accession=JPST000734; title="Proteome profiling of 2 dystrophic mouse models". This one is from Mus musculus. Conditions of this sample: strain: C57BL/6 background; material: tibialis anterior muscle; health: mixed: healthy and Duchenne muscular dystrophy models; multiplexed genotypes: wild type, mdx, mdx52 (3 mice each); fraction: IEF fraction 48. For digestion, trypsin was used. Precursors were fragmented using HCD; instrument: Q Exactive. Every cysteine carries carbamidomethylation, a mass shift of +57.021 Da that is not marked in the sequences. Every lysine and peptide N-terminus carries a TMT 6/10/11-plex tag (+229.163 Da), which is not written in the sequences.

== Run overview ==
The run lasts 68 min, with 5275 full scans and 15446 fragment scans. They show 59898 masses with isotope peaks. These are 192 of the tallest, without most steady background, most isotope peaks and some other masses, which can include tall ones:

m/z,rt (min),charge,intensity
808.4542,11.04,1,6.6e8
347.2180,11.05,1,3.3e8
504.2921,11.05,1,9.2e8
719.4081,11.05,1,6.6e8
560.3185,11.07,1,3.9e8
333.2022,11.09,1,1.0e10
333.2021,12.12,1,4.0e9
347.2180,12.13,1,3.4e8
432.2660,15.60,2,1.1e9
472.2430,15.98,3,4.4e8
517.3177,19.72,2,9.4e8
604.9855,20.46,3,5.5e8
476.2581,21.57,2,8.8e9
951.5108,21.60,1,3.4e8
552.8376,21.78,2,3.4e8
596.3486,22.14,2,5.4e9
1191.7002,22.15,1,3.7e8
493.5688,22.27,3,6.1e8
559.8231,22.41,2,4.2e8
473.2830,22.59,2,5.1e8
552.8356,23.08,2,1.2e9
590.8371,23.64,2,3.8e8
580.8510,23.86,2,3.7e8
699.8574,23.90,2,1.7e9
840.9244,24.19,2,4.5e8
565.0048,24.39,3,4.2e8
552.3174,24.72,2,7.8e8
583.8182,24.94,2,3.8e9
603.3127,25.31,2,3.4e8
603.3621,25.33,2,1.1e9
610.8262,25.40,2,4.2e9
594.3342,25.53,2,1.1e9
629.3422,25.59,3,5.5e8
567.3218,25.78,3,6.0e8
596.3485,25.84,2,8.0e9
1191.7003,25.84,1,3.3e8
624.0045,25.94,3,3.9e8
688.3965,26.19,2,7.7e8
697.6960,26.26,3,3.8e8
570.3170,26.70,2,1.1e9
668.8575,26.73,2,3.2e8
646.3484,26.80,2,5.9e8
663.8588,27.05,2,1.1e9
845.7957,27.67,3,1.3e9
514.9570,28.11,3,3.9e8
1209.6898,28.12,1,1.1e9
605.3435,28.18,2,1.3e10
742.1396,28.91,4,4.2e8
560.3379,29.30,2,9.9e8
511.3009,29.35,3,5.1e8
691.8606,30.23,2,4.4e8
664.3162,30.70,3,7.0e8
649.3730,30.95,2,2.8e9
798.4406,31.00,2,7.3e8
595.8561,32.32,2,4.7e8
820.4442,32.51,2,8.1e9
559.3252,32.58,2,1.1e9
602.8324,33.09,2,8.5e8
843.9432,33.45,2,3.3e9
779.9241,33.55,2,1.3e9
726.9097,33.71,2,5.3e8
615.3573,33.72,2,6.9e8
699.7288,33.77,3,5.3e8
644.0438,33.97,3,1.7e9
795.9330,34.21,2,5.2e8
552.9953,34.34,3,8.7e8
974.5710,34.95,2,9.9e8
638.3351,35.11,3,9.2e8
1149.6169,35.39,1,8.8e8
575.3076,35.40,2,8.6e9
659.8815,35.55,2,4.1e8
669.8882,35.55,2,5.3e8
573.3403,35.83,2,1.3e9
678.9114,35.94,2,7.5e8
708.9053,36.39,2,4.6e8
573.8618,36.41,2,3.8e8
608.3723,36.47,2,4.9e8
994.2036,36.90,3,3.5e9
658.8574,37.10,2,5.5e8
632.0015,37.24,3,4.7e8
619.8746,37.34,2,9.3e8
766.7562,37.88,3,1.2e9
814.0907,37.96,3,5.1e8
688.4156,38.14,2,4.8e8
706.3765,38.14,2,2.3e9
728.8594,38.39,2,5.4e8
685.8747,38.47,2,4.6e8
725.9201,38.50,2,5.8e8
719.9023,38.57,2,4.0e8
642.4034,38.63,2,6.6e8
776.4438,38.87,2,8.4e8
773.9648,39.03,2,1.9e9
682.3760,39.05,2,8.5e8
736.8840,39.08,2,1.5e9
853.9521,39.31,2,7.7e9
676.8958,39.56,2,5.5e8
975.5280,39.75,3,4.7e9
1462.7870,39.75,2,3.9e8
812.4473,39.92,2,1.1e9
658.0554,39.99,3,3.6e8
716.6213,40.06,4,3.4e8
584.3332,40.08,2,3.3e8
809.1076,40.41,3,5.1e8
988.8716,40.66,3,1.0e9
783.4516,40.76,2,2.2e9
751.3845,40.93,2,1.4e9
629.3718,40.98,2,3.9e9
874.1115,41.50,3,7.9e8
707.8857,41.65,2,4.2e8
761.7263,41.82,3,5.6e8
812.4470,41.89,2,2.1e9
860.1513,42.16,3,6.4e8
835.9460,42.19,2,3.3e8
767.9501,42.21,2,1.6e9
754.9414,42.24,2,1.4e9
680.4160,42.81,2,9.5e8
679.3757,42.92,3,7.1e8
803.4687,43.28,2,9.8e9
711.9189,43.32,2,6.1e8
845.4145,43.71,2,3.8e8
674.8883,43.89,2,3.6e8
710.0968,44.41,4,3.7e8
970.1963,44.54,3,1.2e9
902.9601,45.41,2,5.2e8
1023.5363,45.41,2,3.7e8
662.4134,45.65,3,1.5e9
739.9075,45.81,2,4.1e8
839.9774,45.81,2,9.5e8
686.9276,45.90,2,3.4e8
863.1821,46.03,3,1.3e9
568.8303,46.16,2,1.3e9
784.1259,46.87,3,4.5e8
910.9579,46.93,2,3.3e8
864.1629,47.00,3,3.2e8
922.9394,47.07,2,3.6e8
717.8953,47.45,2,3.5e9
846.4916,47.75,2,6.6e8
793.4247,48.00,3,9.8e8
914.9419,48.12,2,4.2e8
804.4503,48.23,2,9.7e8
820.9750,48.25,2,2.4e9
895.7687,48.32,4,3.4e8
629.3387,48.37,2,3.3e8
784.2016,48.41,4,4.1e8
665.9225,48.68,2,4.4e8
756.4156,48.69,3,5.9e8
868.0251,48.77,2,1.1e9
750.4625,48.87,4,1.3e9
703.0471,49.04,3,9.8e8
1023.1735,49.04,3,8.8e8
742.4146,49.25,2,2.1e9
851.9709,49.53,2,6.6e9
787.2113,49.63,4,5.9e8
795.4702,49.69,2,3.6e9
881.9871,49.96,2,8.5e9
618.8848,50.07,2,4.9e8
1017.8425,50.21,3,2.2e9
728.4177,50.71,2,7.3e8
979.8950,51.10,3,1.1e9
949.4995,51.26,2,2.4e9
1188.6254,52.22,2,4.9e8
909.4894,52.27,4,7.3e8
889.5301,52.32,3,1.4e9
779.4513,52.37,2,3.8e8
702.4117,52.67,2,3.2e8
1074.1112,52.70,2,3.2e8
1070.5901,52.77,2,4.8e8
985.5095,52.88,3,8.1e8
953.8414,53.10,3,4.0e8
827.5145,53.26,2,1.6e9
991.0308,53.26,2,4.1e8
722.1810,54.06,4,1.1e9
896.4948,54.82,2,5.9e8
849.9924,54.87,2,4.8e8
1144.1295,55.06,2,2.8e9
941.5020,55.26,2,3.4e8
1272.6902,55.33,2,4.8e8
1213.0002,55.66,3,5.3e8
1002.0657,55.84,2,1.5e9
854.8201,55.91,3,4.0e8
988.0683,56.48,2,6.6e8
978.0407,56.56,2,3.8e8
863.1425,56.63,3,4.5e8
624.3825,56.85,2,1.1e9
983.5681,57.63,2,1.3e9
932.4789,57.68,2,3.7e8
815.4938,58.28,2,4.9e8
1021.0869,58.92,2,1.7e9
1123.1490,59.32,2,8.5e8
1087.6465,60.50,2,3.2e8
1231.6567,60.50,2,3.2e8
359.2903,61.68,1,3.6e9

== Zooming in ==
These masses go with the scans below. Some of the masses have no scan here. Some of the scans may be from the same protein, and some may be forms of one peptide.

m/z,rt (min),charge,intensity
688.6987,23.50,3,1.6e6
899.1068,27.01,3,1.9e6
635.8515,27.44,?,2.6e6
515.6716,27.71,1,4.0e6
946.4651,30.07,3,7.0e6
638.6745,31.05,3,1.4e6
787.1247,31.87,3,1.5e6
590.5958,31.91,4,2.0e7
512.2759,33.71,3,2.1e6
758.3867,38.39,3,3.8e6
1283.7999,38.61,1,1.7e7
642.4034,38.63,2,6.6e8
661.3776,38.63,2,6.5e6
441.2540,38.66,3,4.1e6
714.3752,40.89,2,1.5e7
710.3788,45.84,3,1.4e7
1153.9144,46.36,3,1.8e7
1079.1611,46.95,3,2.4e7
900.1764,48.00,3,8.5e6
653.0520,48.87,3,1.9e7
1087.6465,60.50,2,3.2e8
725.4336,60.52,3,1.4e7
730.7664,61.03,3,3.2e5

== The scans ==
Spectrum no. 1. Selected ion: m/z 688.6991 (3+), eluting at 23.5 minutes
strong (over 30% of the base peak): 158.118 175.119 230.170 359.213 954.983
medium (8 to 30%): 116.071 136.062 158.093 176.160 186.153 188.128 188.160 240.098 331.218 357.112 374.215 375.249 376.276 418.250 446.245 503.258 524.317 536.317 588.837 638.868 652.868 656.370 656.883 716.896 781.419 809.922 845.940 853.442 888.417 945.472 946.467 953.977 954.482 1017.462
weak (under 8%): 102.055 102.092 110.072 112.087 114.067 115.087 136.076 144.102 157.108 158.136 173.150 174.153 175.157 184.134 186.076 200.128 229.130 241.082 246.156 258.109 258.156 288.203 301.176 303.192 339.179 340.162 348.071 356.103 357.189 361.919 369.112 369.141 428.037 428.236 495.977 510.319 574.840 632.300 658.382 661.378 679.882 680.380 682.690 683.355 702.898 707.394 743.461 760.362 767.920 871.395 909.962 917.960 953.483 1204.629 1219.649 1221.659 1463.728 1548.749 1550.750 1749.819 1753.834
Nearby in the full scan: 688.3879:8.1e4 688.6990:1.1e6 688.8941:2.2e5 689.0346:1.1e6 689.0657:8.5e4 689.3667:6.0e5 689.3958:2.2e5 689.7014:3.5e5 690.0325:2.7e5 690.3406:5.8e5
Peptide call: ESPFKEQQEEQAR
Assignment confidence: confident
Interpreted peaks: whole tag at 230.170; y1 at 175.119; b1 at 359.213; b2 at 446.245; a1 at 331.218; b6^2 at 588.837; y3 at 374.215; y4 at 503.258; y12^2 at 853.442; b5^2 at 524.317; y11^2 at 809.922; b8^2 at 716.896; y7 at 888.417; y1-NH3 at 158.093; a2 at 418.250; b7^2 at 652.868; b9^2 at 781.419; b10^2 at 845.940; y8 at 1017.462; y2 at 246.156; imm E at 102.055; b11^2 at 909.962; y2-NH3 at 229.130; y7-NH3 at 871.395; y6 at 760.362; y5 at 632.300; imm R-NH3 at 112.087; b2-H2O at 428.236; p-H2O^3 at 682.690; y3-NH3 at 357.189; y1-H2O at 157.108

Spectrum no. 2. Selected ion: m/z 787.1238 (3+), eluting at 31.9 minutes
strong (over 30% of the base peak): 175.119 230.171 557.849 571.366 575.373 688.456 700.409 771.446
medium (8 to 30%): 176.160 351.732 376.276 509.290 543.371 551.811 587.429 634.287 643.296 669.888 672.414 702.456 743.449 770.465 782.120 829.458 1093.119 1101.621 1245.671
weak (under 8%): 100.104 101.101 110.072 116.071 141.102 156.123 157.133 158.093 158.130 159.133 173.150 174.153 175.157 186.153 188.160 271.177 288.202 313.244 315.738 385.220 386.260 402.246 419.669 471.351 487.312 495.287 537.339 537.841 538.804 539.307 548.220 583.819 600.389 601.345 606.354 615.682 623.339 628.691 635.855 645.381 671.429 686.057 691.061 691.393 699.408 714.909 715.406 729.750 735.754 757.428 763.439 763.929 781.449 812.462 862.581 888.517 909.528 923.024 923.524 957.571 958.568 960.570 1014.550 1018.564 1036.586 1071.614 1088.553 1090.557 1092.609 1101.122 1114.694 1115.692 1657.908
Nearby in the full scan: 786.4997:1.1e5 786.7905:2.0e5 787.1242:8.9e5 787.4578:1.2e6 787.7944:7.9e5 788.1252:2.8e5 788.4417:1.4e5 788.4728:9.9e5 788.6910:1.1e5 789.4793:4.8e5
Peptide call: KDGEEIDKNQINIR
Assignment confidence: confident
Interpreted peaks: whole tag at 230.171; y7^2 at 557.849; y1 at 175.119; b2 at 702.456; y12^2 at 829.458; b7 at 1245.671; b2^2 at 351.732; b5^2 at 509.290; b13^2 at 1093.119; b1 at 587.429; b10^2 isotope at 923.524; b4 at 888.517; y7 isotope at 1115.692; y7 at 1114.694; p-NH3^3 at 781.449; b10^2 at 923.024; y6 at 757.428; b7^2 at 623.339; y8-H2O^2 at 606.354; y3-NH3 at 385.220; y3 at 402.246; y1-NH3 at 158.093; y2 at 288.202; b12^2 at 1036.586; y2-NH3 at 271.177; y12 at 1657.908

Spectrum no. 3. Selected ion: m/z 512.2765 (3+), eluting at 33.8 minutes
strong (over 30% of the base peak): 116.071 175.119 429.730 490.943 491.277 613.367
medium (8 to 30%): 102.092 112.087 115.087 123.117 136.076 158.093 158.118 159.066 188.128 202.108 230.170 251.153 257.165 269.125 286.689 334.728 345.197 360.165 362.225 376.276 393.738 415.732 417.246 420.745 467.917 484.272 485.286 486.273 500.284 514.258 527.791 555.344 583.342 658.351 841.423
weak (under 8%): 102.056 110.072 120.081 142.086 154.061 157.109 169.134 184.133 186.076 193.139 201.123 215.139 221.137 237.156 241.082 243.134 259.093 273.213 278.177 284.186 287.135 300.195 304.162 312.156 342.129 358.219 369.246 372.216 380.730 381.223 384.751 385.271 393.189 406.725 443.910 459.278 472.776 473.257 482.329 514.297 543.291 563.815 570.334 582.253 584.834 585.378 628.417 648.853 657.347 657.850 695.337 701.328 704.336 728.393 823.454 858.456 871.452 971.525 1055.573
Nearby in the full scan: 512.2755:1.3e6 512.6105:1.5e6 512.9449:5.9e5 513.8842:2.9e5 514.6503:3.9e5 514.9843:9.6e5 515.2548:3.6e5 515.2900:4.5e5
Peptide call: DRVE(+14.02)DLM(+15.99)LER
Assignment confidence: fairly confident
Interpreted peaks: y1 at 175.119; b5^2 at 429.730; p-CH4SO^3 isotope at 491.277; p-CH4SO^3 at 490.943; y5-CH4SO at 613.367; whole tag at 230.170; b6^2 at 486.273; b2^2 at 251.153; b3-NH3 at 583.342; y4-CH4SO at 500.284; y1-NH3 at 158.093; b2-NH3 at 484.272; imm R-NH3 at 112.087; b5-NH3 at 841.423; y3 at 417.246; b1 at 345.197; imm E at 102.056; b4^2 at 372.216; y6-CH4SO at 728.393; y2-NH3 at 287.135; y2 at 304.162; b5 at 858.456; y1-H2O at 157.109; y7-CH4SO at 871.452

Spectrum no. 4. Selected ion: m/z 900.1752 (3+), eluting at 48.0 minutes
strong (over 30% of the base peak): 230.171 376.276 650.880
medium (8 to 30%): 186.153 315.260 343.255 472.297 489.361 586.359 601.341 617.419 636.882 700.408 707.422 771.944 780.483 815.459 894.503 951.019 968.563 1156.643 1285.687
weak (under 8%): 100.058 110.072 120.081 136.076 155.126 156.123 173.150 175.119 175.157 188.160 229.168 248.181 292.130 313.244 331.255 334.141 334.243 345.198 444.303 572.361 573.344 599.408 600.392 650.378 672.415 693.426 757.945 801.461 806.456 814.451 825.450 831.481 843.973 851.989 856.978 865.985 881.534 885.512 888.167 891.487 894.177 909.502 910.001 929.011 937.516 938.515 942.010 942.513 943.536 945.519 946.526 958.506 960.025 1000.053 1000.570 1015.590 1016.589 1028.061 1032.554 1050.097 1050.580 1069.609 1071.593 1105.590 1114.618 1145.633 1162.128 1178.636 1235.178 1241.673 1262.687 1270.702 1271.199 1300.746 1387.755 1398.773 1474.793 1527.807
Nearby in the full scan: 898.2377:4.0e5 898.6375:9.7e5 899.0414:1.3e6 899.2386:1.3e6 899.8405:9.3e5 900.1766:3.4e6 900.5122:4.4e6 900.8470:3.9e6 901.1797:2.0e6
Peptide call: LEEVNKEIESTSTYQLK
Assignment confidence: confident
Interpreted peaks: whole tag at 230.171; y1 at 376.276; b7^2 at 650.880; y2 at 489.361; b3 at 601.341; b1 at 343.255; b9^2 at 771.944; b2 at 472.297; b8^2 at 707.422; y3 at 617.419; a1 at 315.260; b10^2 at 815.459; b6^2 at 586.359; y4 at 780.483; y8 at 1156.643; p-NH3^3 at 894.503; y6 at 968.563; y9 at 1285.687; b13-H2O^2 at 951.019; b4 at 700.408; imm Y at 136.076; y5 at 881.534; a3 at 573.344; b5 at 814.451; a2 at 444.303; y3-NH3 at 600.392; b11^2 at 865.985; b11-H2O^2 at 856.978; b15^2 at 1105.590; b12^2 isotope at 910.001; p-H2O^3 at 894.177; y7 at 1069.609; b12^2 at 909.502; internal YQ at 292.130; b7 at 1300.746; a4 at 672.415; y10 at 1398.773; y16^2 at 1178.636; b13^2 at 960.025; y11 at 1527.807; b10-H2O^2 at 806.456; b14-H2O^2 at 1032.554; y3-H2O at 599.408; y13^2 at 1000.053; b16^2 at 1162.128

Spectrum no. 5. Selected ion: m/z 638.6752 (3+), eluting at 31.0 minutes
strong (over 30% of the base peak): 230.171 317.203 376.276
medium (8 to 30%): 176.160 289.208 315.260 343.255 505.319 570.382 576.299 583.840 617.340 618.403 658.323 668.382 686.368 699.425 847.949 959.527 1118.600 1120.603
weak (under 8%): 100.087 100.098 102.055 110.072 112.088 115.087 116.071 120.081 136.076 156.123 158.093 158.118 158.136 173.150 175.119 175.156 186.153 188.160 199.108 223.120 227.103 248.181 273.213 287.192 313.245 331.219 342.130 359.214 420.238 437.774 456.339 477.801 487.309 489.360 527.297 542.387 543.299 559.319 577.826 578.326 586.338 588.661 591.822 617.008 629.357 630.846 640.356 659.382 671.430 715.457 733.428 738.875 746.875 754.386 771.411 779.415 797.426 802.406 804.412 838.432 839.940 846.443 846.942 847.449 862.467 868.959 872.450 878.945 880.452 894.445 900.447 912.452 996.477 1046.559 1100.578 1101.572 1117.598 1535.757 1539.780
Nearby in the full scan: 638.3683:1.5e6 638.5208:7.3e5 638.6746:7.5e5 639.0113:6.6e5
Peptide call: ILNEM(+15.99)RDQ(+0.98)YEK
Assignment confidence: confident
Interpreted peaks: whole tag at 230.171; y1 at 376.276; p-CH4SO^3 at 617.340; y2 at 505.319; b1 at 343.255; b4 at 699.425; b3 at 570.382; y3 at 668.382; a1 at 315.260; imm Y at 136.076; a4 at 671.430; b2 at 456.339; y2-H2O at 487.309; b7 at 1117.598; y4-H2O at 779.415; y4 at 797.426; y5 at 912.452; imm R-NH3 at 112.088; imm E at 102.055; a3 at 542.387; y5-H2O at 894.445

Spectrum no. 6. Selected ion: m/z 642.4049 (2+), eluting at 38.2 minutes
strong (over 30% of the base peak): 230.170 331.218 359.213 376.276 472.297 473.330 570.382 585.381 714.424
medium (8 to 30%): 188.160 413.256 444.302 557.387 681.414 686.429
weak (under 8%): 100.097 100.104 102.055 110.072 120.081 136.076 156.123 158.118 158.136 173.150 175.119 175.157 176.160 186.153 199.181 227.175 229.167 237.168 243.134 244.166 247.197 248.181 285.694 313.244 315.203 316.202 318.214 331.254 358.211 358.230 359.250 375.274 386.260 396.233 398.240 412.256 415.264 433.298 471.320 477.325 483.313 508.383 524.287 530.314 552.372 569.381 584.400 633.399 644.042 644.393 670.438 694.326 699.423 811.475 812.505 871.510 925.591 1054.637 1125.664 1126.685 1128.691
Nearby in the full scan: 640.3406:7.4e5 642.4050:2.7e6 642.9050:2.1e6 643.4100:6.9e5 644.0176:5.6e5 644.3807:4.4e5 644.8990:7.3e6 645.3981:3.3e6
Peptide call: EIIEPPK
Assignment confidence: confident
Interpreted peaks: y1 at 376.276; y3 at 570.382; b1 at 359.213; whole tag at 230.170; b2 at 472.297; b4 at 714.424; b3 at 585.381; y2 at 473.330; a1 at 331.218; a2 at 444.302; y4-H2O at 681.414; a4 at 686.429; a3 at 557.387; y3-H2O at 552.372; y4 at 699.423; y5 at 812.505; y6 at 925.591; b5 at 811.475; p-H2O^2 at 633.399; imm E at 102.055; y1-NH3 at 359.250; internal II-CO at 199.181; internal IE at 243.134; internal II at 227.175

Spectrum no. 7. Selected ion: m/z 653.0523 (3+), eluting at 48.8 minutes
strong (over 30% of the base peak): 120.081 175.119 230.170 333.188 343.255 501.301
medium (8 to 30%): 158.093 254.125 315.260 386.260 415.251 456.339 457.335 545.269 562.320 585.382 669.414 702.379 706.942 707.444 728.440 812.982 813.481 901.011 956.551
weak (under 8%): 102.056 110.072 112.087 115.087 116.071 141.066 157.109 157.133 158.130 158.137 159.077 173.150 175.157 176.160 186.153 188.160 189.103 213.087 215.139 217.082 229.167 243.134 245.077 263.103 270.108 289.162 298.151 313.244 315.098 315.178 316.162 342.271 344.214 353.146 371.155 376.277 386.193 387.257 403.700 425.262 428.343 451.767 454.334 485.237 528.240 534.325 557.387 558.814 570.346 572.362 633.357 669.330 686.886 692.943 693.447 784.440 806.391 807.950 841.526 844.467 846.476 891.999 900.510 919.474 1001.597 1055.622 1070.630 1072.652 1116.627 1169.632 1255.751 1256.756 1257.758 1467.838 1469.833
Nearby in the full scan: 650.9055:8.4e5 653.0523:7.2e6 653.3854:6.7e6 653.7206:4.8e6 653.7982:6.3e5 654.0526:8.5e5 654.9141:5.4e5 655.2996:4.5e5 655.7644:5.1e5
Peptide call: IIEE(+14.02)LDVKPDGTR
Assignment confidence: fairly confident
Interpreted peaks: y3 at 333.188; whole tag at 230.170; b1 at 343.255; y7^2 at 501.301; y1 at 175.119; b6 at 956.551; a1 at 315.260; b3 at 585.382; b4 at 728.440; b2 at 456.339; y5 at 545.269; internal DVKP at 669.414; y1-NH3 at 158.093; internal VK at 457.335; b10^2 isotope at 813.481; b8^2 isotope at 707.444; b10^2 at 812.982; b8^2 at 706.942; y12^2 at 807.950; b5 at 841.526; b7 at 1055.622; y3-NH3 at 316.162; imm R-NH3 at 112.087; internal IE at 243.134; y5-NH3 at 528.240; y7 at 1001.597; y3-H2O at 315.178; a2 at 428.343; internal KPD at 570.346; internal IEE(+14.02) at 386.193; a3 at 557.387; internal PD at 213.087; internal GT at 159.077; internal DVK at 572.362; y10^2 at 686.886; y1-H2O at 157.109; imm E at 102.056; y6^2 at 451.767; internal PDG at 270.108; y8 at 1116.627; internal PDGT at 371.155; internal GT-H2O at 141.066; y8^2 at 558.814; internal IE-CO at 215.139

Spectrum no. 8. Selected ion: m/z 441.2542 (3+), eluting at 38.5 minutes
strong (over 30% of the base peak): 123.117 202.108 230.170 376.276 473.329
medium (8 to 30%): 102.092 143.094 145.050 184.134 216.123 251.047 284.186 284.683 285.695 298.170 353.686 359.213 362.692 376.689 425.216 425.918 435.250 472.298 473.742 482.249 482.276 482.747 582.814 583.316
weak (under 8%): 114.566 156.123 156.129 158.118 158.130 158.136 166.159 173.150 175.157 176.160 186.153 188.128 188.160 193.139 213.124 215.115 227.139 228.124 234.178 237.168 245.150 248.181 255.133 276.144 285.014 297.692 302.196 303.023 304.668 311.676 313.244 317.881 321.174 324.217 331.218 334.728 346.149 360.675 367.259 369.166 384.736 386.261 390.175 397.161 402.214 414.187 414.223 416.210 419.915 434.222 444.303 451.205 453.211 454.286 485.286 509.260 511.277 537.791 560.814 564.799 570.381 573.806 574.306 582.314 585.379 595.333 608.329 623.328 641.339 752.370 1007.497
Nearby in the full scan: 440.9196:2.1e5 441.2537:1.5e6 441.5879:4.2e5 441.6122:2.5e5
Relative to scan 6, the neutral mass is about 37.95 Da heavier. Recurring here: scan 6's b1, b2, b3, y1, y2 and y3. Shifted by that mass: that scan's b4 to 752.370.
Peptide call: EIIEPPK with a calcium ion in place of two protons (+37.947 Da); the site is not settled
Assignment confidence: fairly confident
Interpreted peaks: whole tag at 230.170; y2 at 473.329; y1 at 376.276; b1 at 359.213; p-H2O^3 at 435.250; y6^2 at 482.276; b2 at 472.298; y3^2 at 285.695; a1 at 331.218; y4-NH3^2 at 360.675; y2^2 at 237.168; b3 at 585.379; y3 at 570.381; a2 at 444.303; b4 at 752.370; b2-H2O at 454.286

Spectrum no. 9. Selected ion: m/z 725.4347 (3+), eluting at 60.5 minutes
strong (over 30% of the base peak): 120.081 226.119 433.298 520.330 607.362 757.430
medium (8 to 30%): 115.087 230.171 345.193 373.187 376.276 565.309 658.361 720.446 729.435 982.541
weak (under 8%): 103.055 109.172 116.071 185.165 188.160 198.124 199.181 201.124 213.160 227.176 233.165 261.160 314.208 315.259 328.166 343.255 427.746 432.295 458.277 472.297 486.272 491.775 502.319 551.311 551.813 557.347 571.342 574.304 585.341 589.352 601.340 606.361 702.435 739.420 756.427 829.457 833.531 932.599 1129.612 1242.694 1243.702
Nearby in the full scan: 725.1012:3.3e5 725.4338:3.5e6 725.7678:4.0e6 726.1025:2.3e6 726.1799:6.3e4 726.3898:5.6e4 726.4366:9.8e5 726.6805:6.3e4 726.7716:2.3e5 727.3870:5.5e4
Peptide call: IEEGVPQFLVLISSGK
Assignment confidence: confident
Interpreted peaks: b5 at 757.430; internal PQ at 226.119; y2 at 433.298; imm F at 120.081; y4 at 607.362; y3 at 520.330; internal PQF at 373.187; b7 at 982.541; whole tag at 230.171; b4 at 658.361; y5 at 720.446; y1 at 376.276; a5 at 729.435; y6 at 833.531; internal PQFL at 486.272; b8 at 1129.612; internal PQ-CO at 198.124; internal LI-CO at 199.181; internal LV at 213.160; b3 at 601.340; internal FL-CO at 233.165; internal FL at 261.160; b2 at 472.297; internal LV-CO at 185.165; b5-H2O at 739.420; b1 at 343.255; y4-H2O at 589.352; y3-H2O at 502.319; internal PQFLV at 585.341; y7 at 932.599; b9 isotope at 1243.702; a1 at 315.259; internal IS at 201.124; internal LI at 227.176; internal LIS at 314.208; b9 at 1242.694; y5-H2O at 702.435

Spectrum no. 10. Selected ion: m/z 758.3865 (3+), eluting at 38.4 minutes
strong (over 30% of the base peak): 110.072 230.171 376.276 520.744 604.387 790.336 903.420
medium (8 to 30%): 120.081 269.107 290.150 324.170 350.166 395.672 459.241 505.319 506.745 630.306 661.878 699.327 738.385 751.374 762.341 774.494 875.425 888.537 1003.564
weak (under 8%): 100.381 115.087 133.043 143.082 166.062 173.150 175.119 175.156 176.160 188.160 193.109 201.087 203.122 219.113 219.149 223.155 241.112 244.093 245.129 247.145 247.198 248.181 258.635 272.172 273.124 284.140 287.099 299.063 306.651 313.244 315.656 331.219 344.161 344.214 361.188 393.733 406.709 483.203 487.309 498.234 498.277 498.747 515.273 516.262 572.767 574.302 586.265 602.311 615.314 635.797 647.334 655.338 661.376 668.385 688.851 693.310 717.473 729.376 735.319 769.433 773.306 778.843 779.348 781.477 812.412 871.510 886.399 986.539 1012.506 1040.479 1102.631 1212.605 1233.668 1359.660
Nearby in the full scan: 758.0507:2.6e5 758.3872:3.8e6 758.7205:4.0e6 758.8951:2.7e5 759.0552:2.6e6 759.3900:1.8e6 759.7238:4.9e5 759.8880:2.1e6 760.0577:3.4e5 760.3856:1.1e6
Peptide call: NDGNCIHMVDNGIVEK
Assignment confidence: confident
Interpreted peaks: imm H at 110.072; b7^2 at 520.744; b6 at 903.420; whole tag at 230.171; y1 at 376.276; b5 at 790.336; y3 at 604.387; y2 at 505.319; b2 at 459.241; b4 at 630.306; a6 at 875.425; a5 at 762.341; internal HM at 269.107; y6 at 888.537; y5 at 774.494; y7 at 1003.564; b8^2 at 586.265; b1 at 344.214; b3 at 516.262; y2-H2O at 487.309; imm C(cam) at 133.043; y8 at 1102.631; y4 at 717.473; b10^2 at 693.310; b7 at 1040.479; y6-NH3 at 871.510; b12^2 isotope at 779.348; b9^2 at 635.797; internal HMVD at 483.203; internal DGN at 287.099; y7-NH3 at 986.539; y9 at 1233.668; b12^2 at 778.843; b6-NH3 at 886.399; b5-NH3 at 773.306; a4 at 602.311; internal HM-CO at 241.112

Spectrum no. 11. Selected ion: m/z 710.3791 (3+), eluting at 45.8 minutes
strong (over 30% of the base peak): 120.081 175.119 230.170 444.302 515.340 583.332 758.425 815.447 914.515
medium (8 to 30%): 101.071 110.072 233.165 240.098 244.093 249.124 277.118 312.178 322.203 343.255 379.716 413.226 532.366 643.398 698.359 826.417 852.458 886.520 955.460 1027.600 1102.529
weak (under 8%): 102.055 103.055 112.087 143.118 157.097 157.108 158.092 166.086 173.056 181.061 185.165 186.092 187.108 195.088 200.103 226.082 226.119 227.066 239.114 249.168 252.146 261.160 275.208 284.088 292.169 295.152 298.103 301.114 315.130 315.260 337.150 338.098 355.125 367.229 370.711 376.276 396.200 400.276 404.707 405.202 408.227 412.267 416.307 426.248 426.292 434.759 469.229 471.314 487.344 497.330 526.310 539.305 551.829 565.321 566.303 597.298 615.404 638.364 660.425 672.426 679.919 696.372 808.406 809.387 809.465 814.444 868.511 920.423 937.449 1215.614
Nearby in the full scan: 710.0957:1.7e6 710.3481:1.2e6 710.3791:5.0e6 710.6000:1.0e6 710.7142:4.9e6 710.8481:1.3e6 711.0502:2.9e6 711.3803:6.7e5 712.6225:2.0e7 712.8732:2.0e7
Peptide call: LTAQDGVIFEQDGLTHR
Assignment confidence: confident
Interpreted peaks: b6 at 815.447; imm F at 120.081; y5 at 583.332; b7 at 914.515; y1 at 175.119; b3 at 515.340; b5 at 758.425; b2 at 444.302; whole tag at 230.170; a7 at 886.520; b4 at 643.398; b1 at 343.255; imm H at 110.072; y3 at 413.226; y6 at 698.359; y7 at 826.417; y8 at 955.460; internal IF-CO at 233.165; y9 at 1102.529; internal FE-CO at 249.124; y2 at 312.178; internal FE at 277.118; internal QD at 244.093; b8 at 1027.600; imm Q at 101.071; b2-H2O at 426.292; y7-NH3 at 809.387; a1 at 315.260; b3-H2O at 497.330; internal IF at 261.160; internal TH at 239.114; y10 at 1215.614; y1-NH3 at 158.092; a3 at 487.344; y7-NH3^2 at 405.202; y4 at 526.310; y8-H2O at 937.449; internal DG at 173.056; a4 at 615.404; y7-H2O^2 at 404.707; internal GV at 157.097; y2-NH3 at 295.152; y5-NH3 at 566.303; y3-NH3 at 396.200; y7-H2O at 808.406; imm R-NH3 at 112.087; internal AQD at 315.130; imm E at 102.055; internal QDG at 301.114; internal AQ at 200.103; y5^2 at 292.169; y1-H2O at 157.108; y5-H2O at 565.321; a2 at 416.307; y8-H2O^2 at 469.229

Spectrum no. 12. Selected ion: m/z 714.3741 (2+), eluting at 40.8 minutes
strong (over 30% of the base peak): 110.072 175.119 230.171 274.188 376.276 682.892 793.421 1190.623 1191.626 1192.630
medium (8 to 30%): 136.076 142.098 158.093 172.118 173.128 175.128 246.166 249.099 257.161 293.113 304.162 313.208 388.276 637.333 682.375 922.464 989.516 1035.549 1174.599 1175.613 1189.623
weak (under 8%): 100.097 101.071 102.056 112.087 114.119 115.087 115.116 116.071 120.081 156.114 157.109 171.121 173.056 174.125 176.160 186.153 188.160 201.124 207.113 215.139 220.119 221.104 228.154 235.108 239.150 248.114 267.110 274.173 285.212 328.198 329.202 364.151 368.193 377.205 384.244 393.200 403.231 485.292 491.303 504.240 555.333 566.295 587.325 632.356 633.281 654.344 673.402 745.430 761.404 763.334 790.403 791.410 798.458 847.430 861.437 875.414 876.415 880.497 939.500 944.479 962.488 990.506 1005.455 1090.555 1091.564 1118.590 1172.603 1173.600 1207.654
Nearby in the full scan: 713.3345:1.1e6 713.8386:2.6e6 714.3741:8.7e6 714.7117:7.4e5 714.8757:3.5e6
Peptide call: M(+31.99)IEGVAYEVR
Assignment confidence: fairly confident
Interpreted peaks: y2 at 274.188; whole tag at 230.171; y1 at 175.119; y7 at 793.421; y8 at 922.464; imm Y at 136.076; y1-NH3 at 158.093; y9 at 1035.549; y2-NH3 at 257.161; y5 at 637.333; imm R-NH3 at 112.087; y4 at 566.295; imm E at 102.056; internal AYE at 364.151; y3 at 403.231; b1 at 393.200; y1-H2O at 157.109

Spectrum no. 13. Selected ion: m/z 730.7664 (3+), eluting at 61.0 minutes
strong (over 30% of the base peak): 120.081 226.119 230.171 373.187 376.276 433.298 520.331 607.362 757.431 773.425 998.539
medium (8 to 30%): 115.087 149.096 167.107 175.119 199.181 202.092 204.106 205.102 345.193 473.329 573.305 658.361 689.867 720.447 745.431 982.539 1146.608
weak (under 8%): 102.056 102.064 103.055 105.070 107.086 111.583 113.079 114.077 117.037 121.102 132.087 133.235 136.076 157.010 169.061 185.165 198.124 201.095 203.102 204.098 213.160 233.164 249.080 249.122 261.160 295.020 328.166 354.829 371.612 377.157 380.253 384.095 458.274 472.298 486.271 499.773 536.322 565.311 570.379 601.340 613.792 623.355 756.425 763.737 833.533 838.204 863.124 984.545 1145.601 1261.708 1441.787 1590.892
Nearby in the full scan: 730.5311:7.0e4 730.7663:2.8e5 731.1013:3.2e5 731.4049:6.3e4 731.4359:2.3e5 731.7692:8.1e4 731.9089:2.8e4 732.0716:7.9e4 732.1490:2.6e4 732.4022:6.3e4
Against scan 9, the neutral mass is about 16.00 Da heavier. Shared peaks include that scan's b4, b5, y1, y2, y3, y4, y5 and y6. Shifted by that mass: scan 9's b7 to 998.539, b8 to 1145.601.
Peptide call: IEEGVP(+15.99)QFLVLISSGK
Assignment confidence: leaning
Interpreted peaks: imm F at 120.081; y2 at 433.298; y4 at 607.362; y3 at 520.331; whole tag at 230.171; b7 at 998.539; b5 at 757.431; y1 at 376.276; y5 at 720.447; b4 at 658.361; y6 at 833.533; internal LV-CO at 185.165; b8 at 1145.601; internal FL-CO at 233.164; internal FL at 261.160; internal LV at 213.160; b2 at 472.298; b3 at 601.340; imm E at 102.056

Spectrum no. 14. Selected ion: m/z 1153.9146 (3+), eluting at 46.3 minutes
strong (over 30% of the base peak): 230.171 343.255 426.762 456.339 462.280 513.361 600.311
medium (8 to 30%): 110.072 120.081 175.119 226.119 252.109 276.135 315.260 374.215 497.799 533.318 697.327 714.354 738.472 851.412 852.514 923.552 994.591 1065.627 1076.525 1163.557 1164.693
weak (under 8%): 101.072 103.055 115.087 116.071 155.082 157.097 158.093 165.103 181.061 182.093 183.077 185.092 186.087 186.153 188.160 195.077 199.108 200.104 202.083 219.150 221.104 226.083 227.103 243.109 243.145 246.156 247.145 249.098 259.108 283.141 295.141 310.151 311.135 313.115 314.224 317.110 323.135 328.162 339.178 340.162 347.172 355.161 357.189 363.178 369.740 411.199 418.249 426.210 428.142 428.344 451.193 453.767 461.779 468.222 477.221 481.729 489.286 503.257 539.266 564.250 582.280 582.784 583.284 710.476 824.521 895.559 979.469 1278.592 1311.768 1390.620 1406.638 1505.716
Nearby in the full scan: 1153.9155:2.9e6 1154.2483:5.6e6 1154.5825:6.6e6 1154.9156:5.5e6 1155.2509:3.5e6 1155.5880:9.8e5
Peptide call: LLGPQNAAAVFQAQNSDVQDSPQHNPEQAR
Assignment confidence: confident
Interpreted peaks: y5 at 600.311; whole tag at 230.171; b3 at 513.361; b1 at 343.255; b2 at 456.339; y6 at 714.354; imm F at 120.081; b9 at 1065.627; a1 at 315.260; y1 at 175.119; b8 at 994.591; b5 at 738.472; b6 at 852.514; y7 at 851.412; y3 at 374.215; y10 at 1163.557; imm H at 110.072; internal FQ at 276.135; b7 at 923.552; y9 at 1076.525; b10 at 1164.693; y6-NH3 at 697.327; internal PQ at 226.119; internal HN at 252.109; internal PQN at 340.162; y1-NH3 at 158.093; imm Q at 101.072; y2 at 246.156; y5-NH3 at 583.284; internal QA at 200.104; a2 at 428.344; internal PEQ at 355.161; internal GP at 155.082; y10^2 isotope at 582.784; y10^2 at 582.280; b11 at 1311.768; y11 at 1278.592; internal VF-CO at 219.150; y3-NH3 at 357.189; internal GPQ at 283.141; y7^2 at 426.210; internal PQHN at 477.221; internal QAQ at 328.162; internal NA at 186.087; y8 at 979.469; internal FQA at 347.172; internal PE at 227.103; a5 at 710.476; internal NSD at 317.110; internal PQH at 363.178; y13 at 1505.716; internal NS at 202.083; a7 at 895.559; y4 at 503.257; internal QN at 243.109; a6 at 824.521; internal PQNA at 411.199; internal SP at 185.092; y8-NH3^2 at 481.729; y12 at 1406.638; internal SP-CO at 157.097; internal PE-CO at 199.108; internal VF at 247.145

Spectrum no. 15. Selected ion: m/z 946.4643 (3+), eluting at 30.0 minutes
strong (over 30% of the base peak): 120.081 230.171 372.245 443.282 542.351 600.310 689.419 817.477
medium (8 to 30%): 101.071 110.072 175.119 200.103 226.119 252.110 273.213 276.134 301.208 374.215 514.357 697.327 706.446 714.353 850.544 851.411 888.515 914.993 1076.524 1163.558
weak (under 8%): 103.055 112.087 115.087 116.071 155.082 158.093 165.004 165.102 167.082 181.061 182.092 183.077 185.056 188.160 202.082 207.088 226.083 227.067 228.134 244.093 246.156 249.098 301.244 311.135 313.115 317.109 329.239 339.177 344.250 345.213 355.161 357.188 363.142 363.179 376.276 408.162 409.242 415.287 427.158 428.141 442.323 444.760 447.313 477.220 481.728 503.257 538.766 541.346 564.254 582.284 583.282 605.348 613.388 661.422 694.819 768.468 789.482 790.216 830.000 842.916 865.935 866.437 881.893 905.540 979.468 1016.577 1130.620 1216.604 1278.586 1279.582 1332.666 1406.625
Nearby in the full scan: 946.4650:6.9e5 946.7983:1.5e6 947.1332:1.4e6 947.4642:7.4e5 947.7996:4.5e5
Relative to scan 14, the neutral mass is about 622.35 Da lighter. The peaks in common include that scan's y5, y6, y7, y8, y9, y10, y10^2 and y11. Shifted by that mass: that scan's b7 to 301.208 (b1 here), b8 to 372.245 (b2 here), b9 to 443.282 (b3 here), b10 to 542.351 (b4 here), b11 to 689.419 (b5 here).
Peptide call: AAAVFQAQNSDVQDSPQHNPEQAR
Assignment confidence: confident
Interpreted peaks: b4 at 542.351; y5 at 600.310; b3 at 443.282; imm F at 120.081; b5 at 689.419; whole tag at 230.171; b2 at 372.245; b6 at 817.477; y6 at 714.353; y1 at 175.119; b7 at 888.515; y7 at 851.411; y3 at 374.215; b1 at 301.208; imm H at 110.072; y10 at 1163.558; y9 at 1076.524; internal FQ at 276.134; internal PQ at 226.119; internal HN at 252.110; a1 at 273.213; y6-NH3 at 697.327; imm Q at 101.071; internal QA at 200.103; a4 at 514.357; y2 at 246.156; a3 at 415.287; b8 at 1016.577; y5-NH3 at 583.282; a2 at 344.250; internal NS at 202.082; internal PEQ at 355.161; b11 at 1332.666; a5 at 661.422; y1-NH3 at 158.093; y10^2 at 582.284; a6 at 789.482; y4 at 503.257; y8 at 979.468; internal QD at 244.093; internal NSD at 317.109; y11 isotope at 1279.582; y11 at 1278.586; internal PQHN at 477.220; internal VQ at 228.134; imm R-NH3 at 112.087; b9 at 1130.620; y9^2 at 538.766; y8-NH3^2 at 481.728; y3-NH3 at 357.188; y12-H2O^2 at 694.819; internal PQH at 363.179

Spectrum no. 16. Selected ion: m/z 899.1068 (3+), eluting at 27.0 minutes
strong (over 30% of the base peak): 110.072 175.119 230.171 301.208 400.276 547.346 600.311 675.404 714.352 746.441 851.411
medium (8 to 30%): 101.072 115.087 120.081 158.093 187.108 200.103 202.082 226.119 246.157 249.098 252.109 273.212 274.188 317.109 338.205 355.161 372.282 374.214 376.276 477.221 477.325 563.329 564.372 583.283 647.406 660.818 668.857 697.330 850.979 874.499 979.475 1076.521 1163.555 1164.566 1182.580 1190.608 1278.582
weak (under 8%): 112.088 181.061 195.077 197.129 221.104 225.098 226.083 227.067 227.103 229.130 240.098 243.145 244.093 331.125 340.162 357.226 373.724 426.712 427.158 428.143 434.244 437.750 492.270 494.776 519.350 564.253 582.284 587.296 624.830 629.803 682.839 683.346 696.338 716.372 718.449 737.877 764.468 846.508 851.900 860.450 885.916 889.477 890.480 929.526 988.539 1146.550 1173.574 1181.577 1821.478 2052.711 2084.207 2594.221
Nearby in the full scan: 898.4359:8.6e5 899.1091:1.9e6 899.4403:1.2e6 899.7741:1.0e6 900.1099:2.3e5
Against scan 15, this peptide measures about 142.07 Da lighter. Shared peaks include that scan's y5, y6, y7, y8, y9, y10, y10^2 and y11. Moved by the same mass: scan 15's b4 to 400.276 (b2 here), b5 to 547.346 (b3 here), b6 to 675.404 (b4 here), b7 to 746.441 (b5 here), b8 to 874.499 (b6 here).
Peptide call: AVFQAQNSDVQDSPQHNPEQAR
Assignment confidence: confident
Interpreted peaks: y5 at 600.311; b4 at 675.404; b2 at 400.276; b1 at 301.208; imm H at 110.072; whole tag at 230.171; b3 at 547.346; y1 at 175.119; b5 at 746.441; y6 at 714.352; y7 at 851.411; b6 at 874.499; y3 at 374.214; b9 at 1190.608; a1 at 273.212; internal NS at 202.082; y9 at 1076.521; y10 isotope at 1164.566; y6-NH3 at 697.330; imm F at 120.081; internal HN at 252.109; y10 at 1163.555; internal QA at 200.103; y11 at 1278.582; a2 at 372.282; internal PEQ at 355.161; imm Q at 101.072; y8 at 979.475; y1-NH3 at 158.093; internal NSD at 317.109; internal PQ at 226.119; y2 at 246.157; y5-NH3 at 583.283; internal PQHN at 477.221; a4 at 647.406; b7 at 988.539; a6 at 846.508; internal QD at 244.093; y10^2 at 582.284; a3 at 519.350; b9-NH3 at 1173.574; y6-H2O at 696.338; imm R-NH3 at 112.088; a5 at 718.449; y2-NH3 at 229.130; internal QDS at 331.125; internal PE at 227.103

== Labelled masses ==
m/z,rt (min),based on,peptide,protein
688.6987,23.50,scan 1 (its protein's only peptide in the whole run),ESPFKEQQEEQAR,Lamb1 (rests on one peptide)
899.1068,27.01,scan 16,AVFQAQNSDVQDSPQHNPEQAR,Myot
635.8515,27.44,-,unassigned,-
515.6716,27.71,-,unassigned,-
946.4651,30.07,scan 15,AAAVFQAQNSDVQDSPQHNPEQAR,Myot
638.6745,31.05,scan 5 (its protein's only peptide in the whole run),ILNEM(+15.99)RDQ(+0.98)YEK,"Krt14 (or a close relative), a contaminant (rests on one peptide)"
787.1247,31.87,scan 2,KDGEEIDKNQINIR,Mybpc1
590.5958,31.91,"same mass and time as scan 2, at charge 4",KDGEEIDKNQINIR,Mybpc1
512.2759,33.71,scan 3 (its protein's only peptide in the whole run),DRVE(+14.02)DLM(+15.99)LER,Lamb1 (rests on one peptide)
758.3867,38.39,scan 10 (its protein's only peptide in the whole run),NDGNCIHMVDNGIVEK,Rap1gds1 (rests on one peptide)
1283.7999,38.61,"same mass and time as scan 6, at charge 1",EIIEPPK,Mybpc1
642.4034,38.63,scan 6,EIIEPPK,Mybpc1
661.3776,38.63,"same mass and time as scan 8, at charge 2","EIIEPPK and a calcium ion in place of two protons (+37.947 Da), position not fixed by the fragments",Mybpc1
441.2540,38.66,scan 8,"EIIEPPK and a calcium ion in place of two protons (+37.947 Da), position not fixed by the fragments",Mybpc1
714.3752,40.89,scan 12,M(+31.99)IEGVAYEVR,Mybpc1
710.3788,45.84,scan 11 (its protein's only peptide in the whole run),LTAQDGVIFEQDGLTHR,Igfn1 (rests on one peptide)
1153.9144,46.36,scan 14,LLGPQNAAAVFQAQNSDVQDSPQHNPEQAR,Myot
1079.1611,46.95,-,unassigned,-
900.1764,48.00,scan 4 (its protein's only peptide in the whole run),LEEVNKEIESTSTYQLK,Nos1 (rests on one peptide)
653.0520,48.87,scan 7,IIEE(+14.02)LDVKPDGTR,Col6a3
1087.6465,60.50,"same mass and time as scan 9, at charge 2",IEEGVPQFLVLISSGK,Col6a3
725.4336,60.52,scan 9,IEEGVPQFLVLISSGK,Col6a3
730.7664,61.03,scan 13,IEEGVP(+15.99)QFLVLISSGK (uncertain),"Col6a3, if the peptide is right"

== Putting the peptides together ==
- Scans 1 and 3: 2 peptides of Laminin subunit beta-1 (Lamb1, P02469). These scans cover residues 1354-1376 of its 1786 residues.
- Scans 2, 6, 8 and 12: 3 peptides of Myosin-binding protein C, slow-type (Mybpc1, Q6P6L5). These scans cover residues 685-694, 815-821 and 858-871 of its 1124 residues.
- Scans 7 and 9: 2 peptides of Collagen alpha-3(VI) chain (Col6a3, E9PWQ3). These scans cover residues 861-873 and 1329-1344 of its 3284 residues. Scan 13 may belong here too.
- Scans 14, 15 and 16: 3 peptides of Myotilin (Myot, Q9JIF9). These scans cover residues 188-217 of its 496 residues.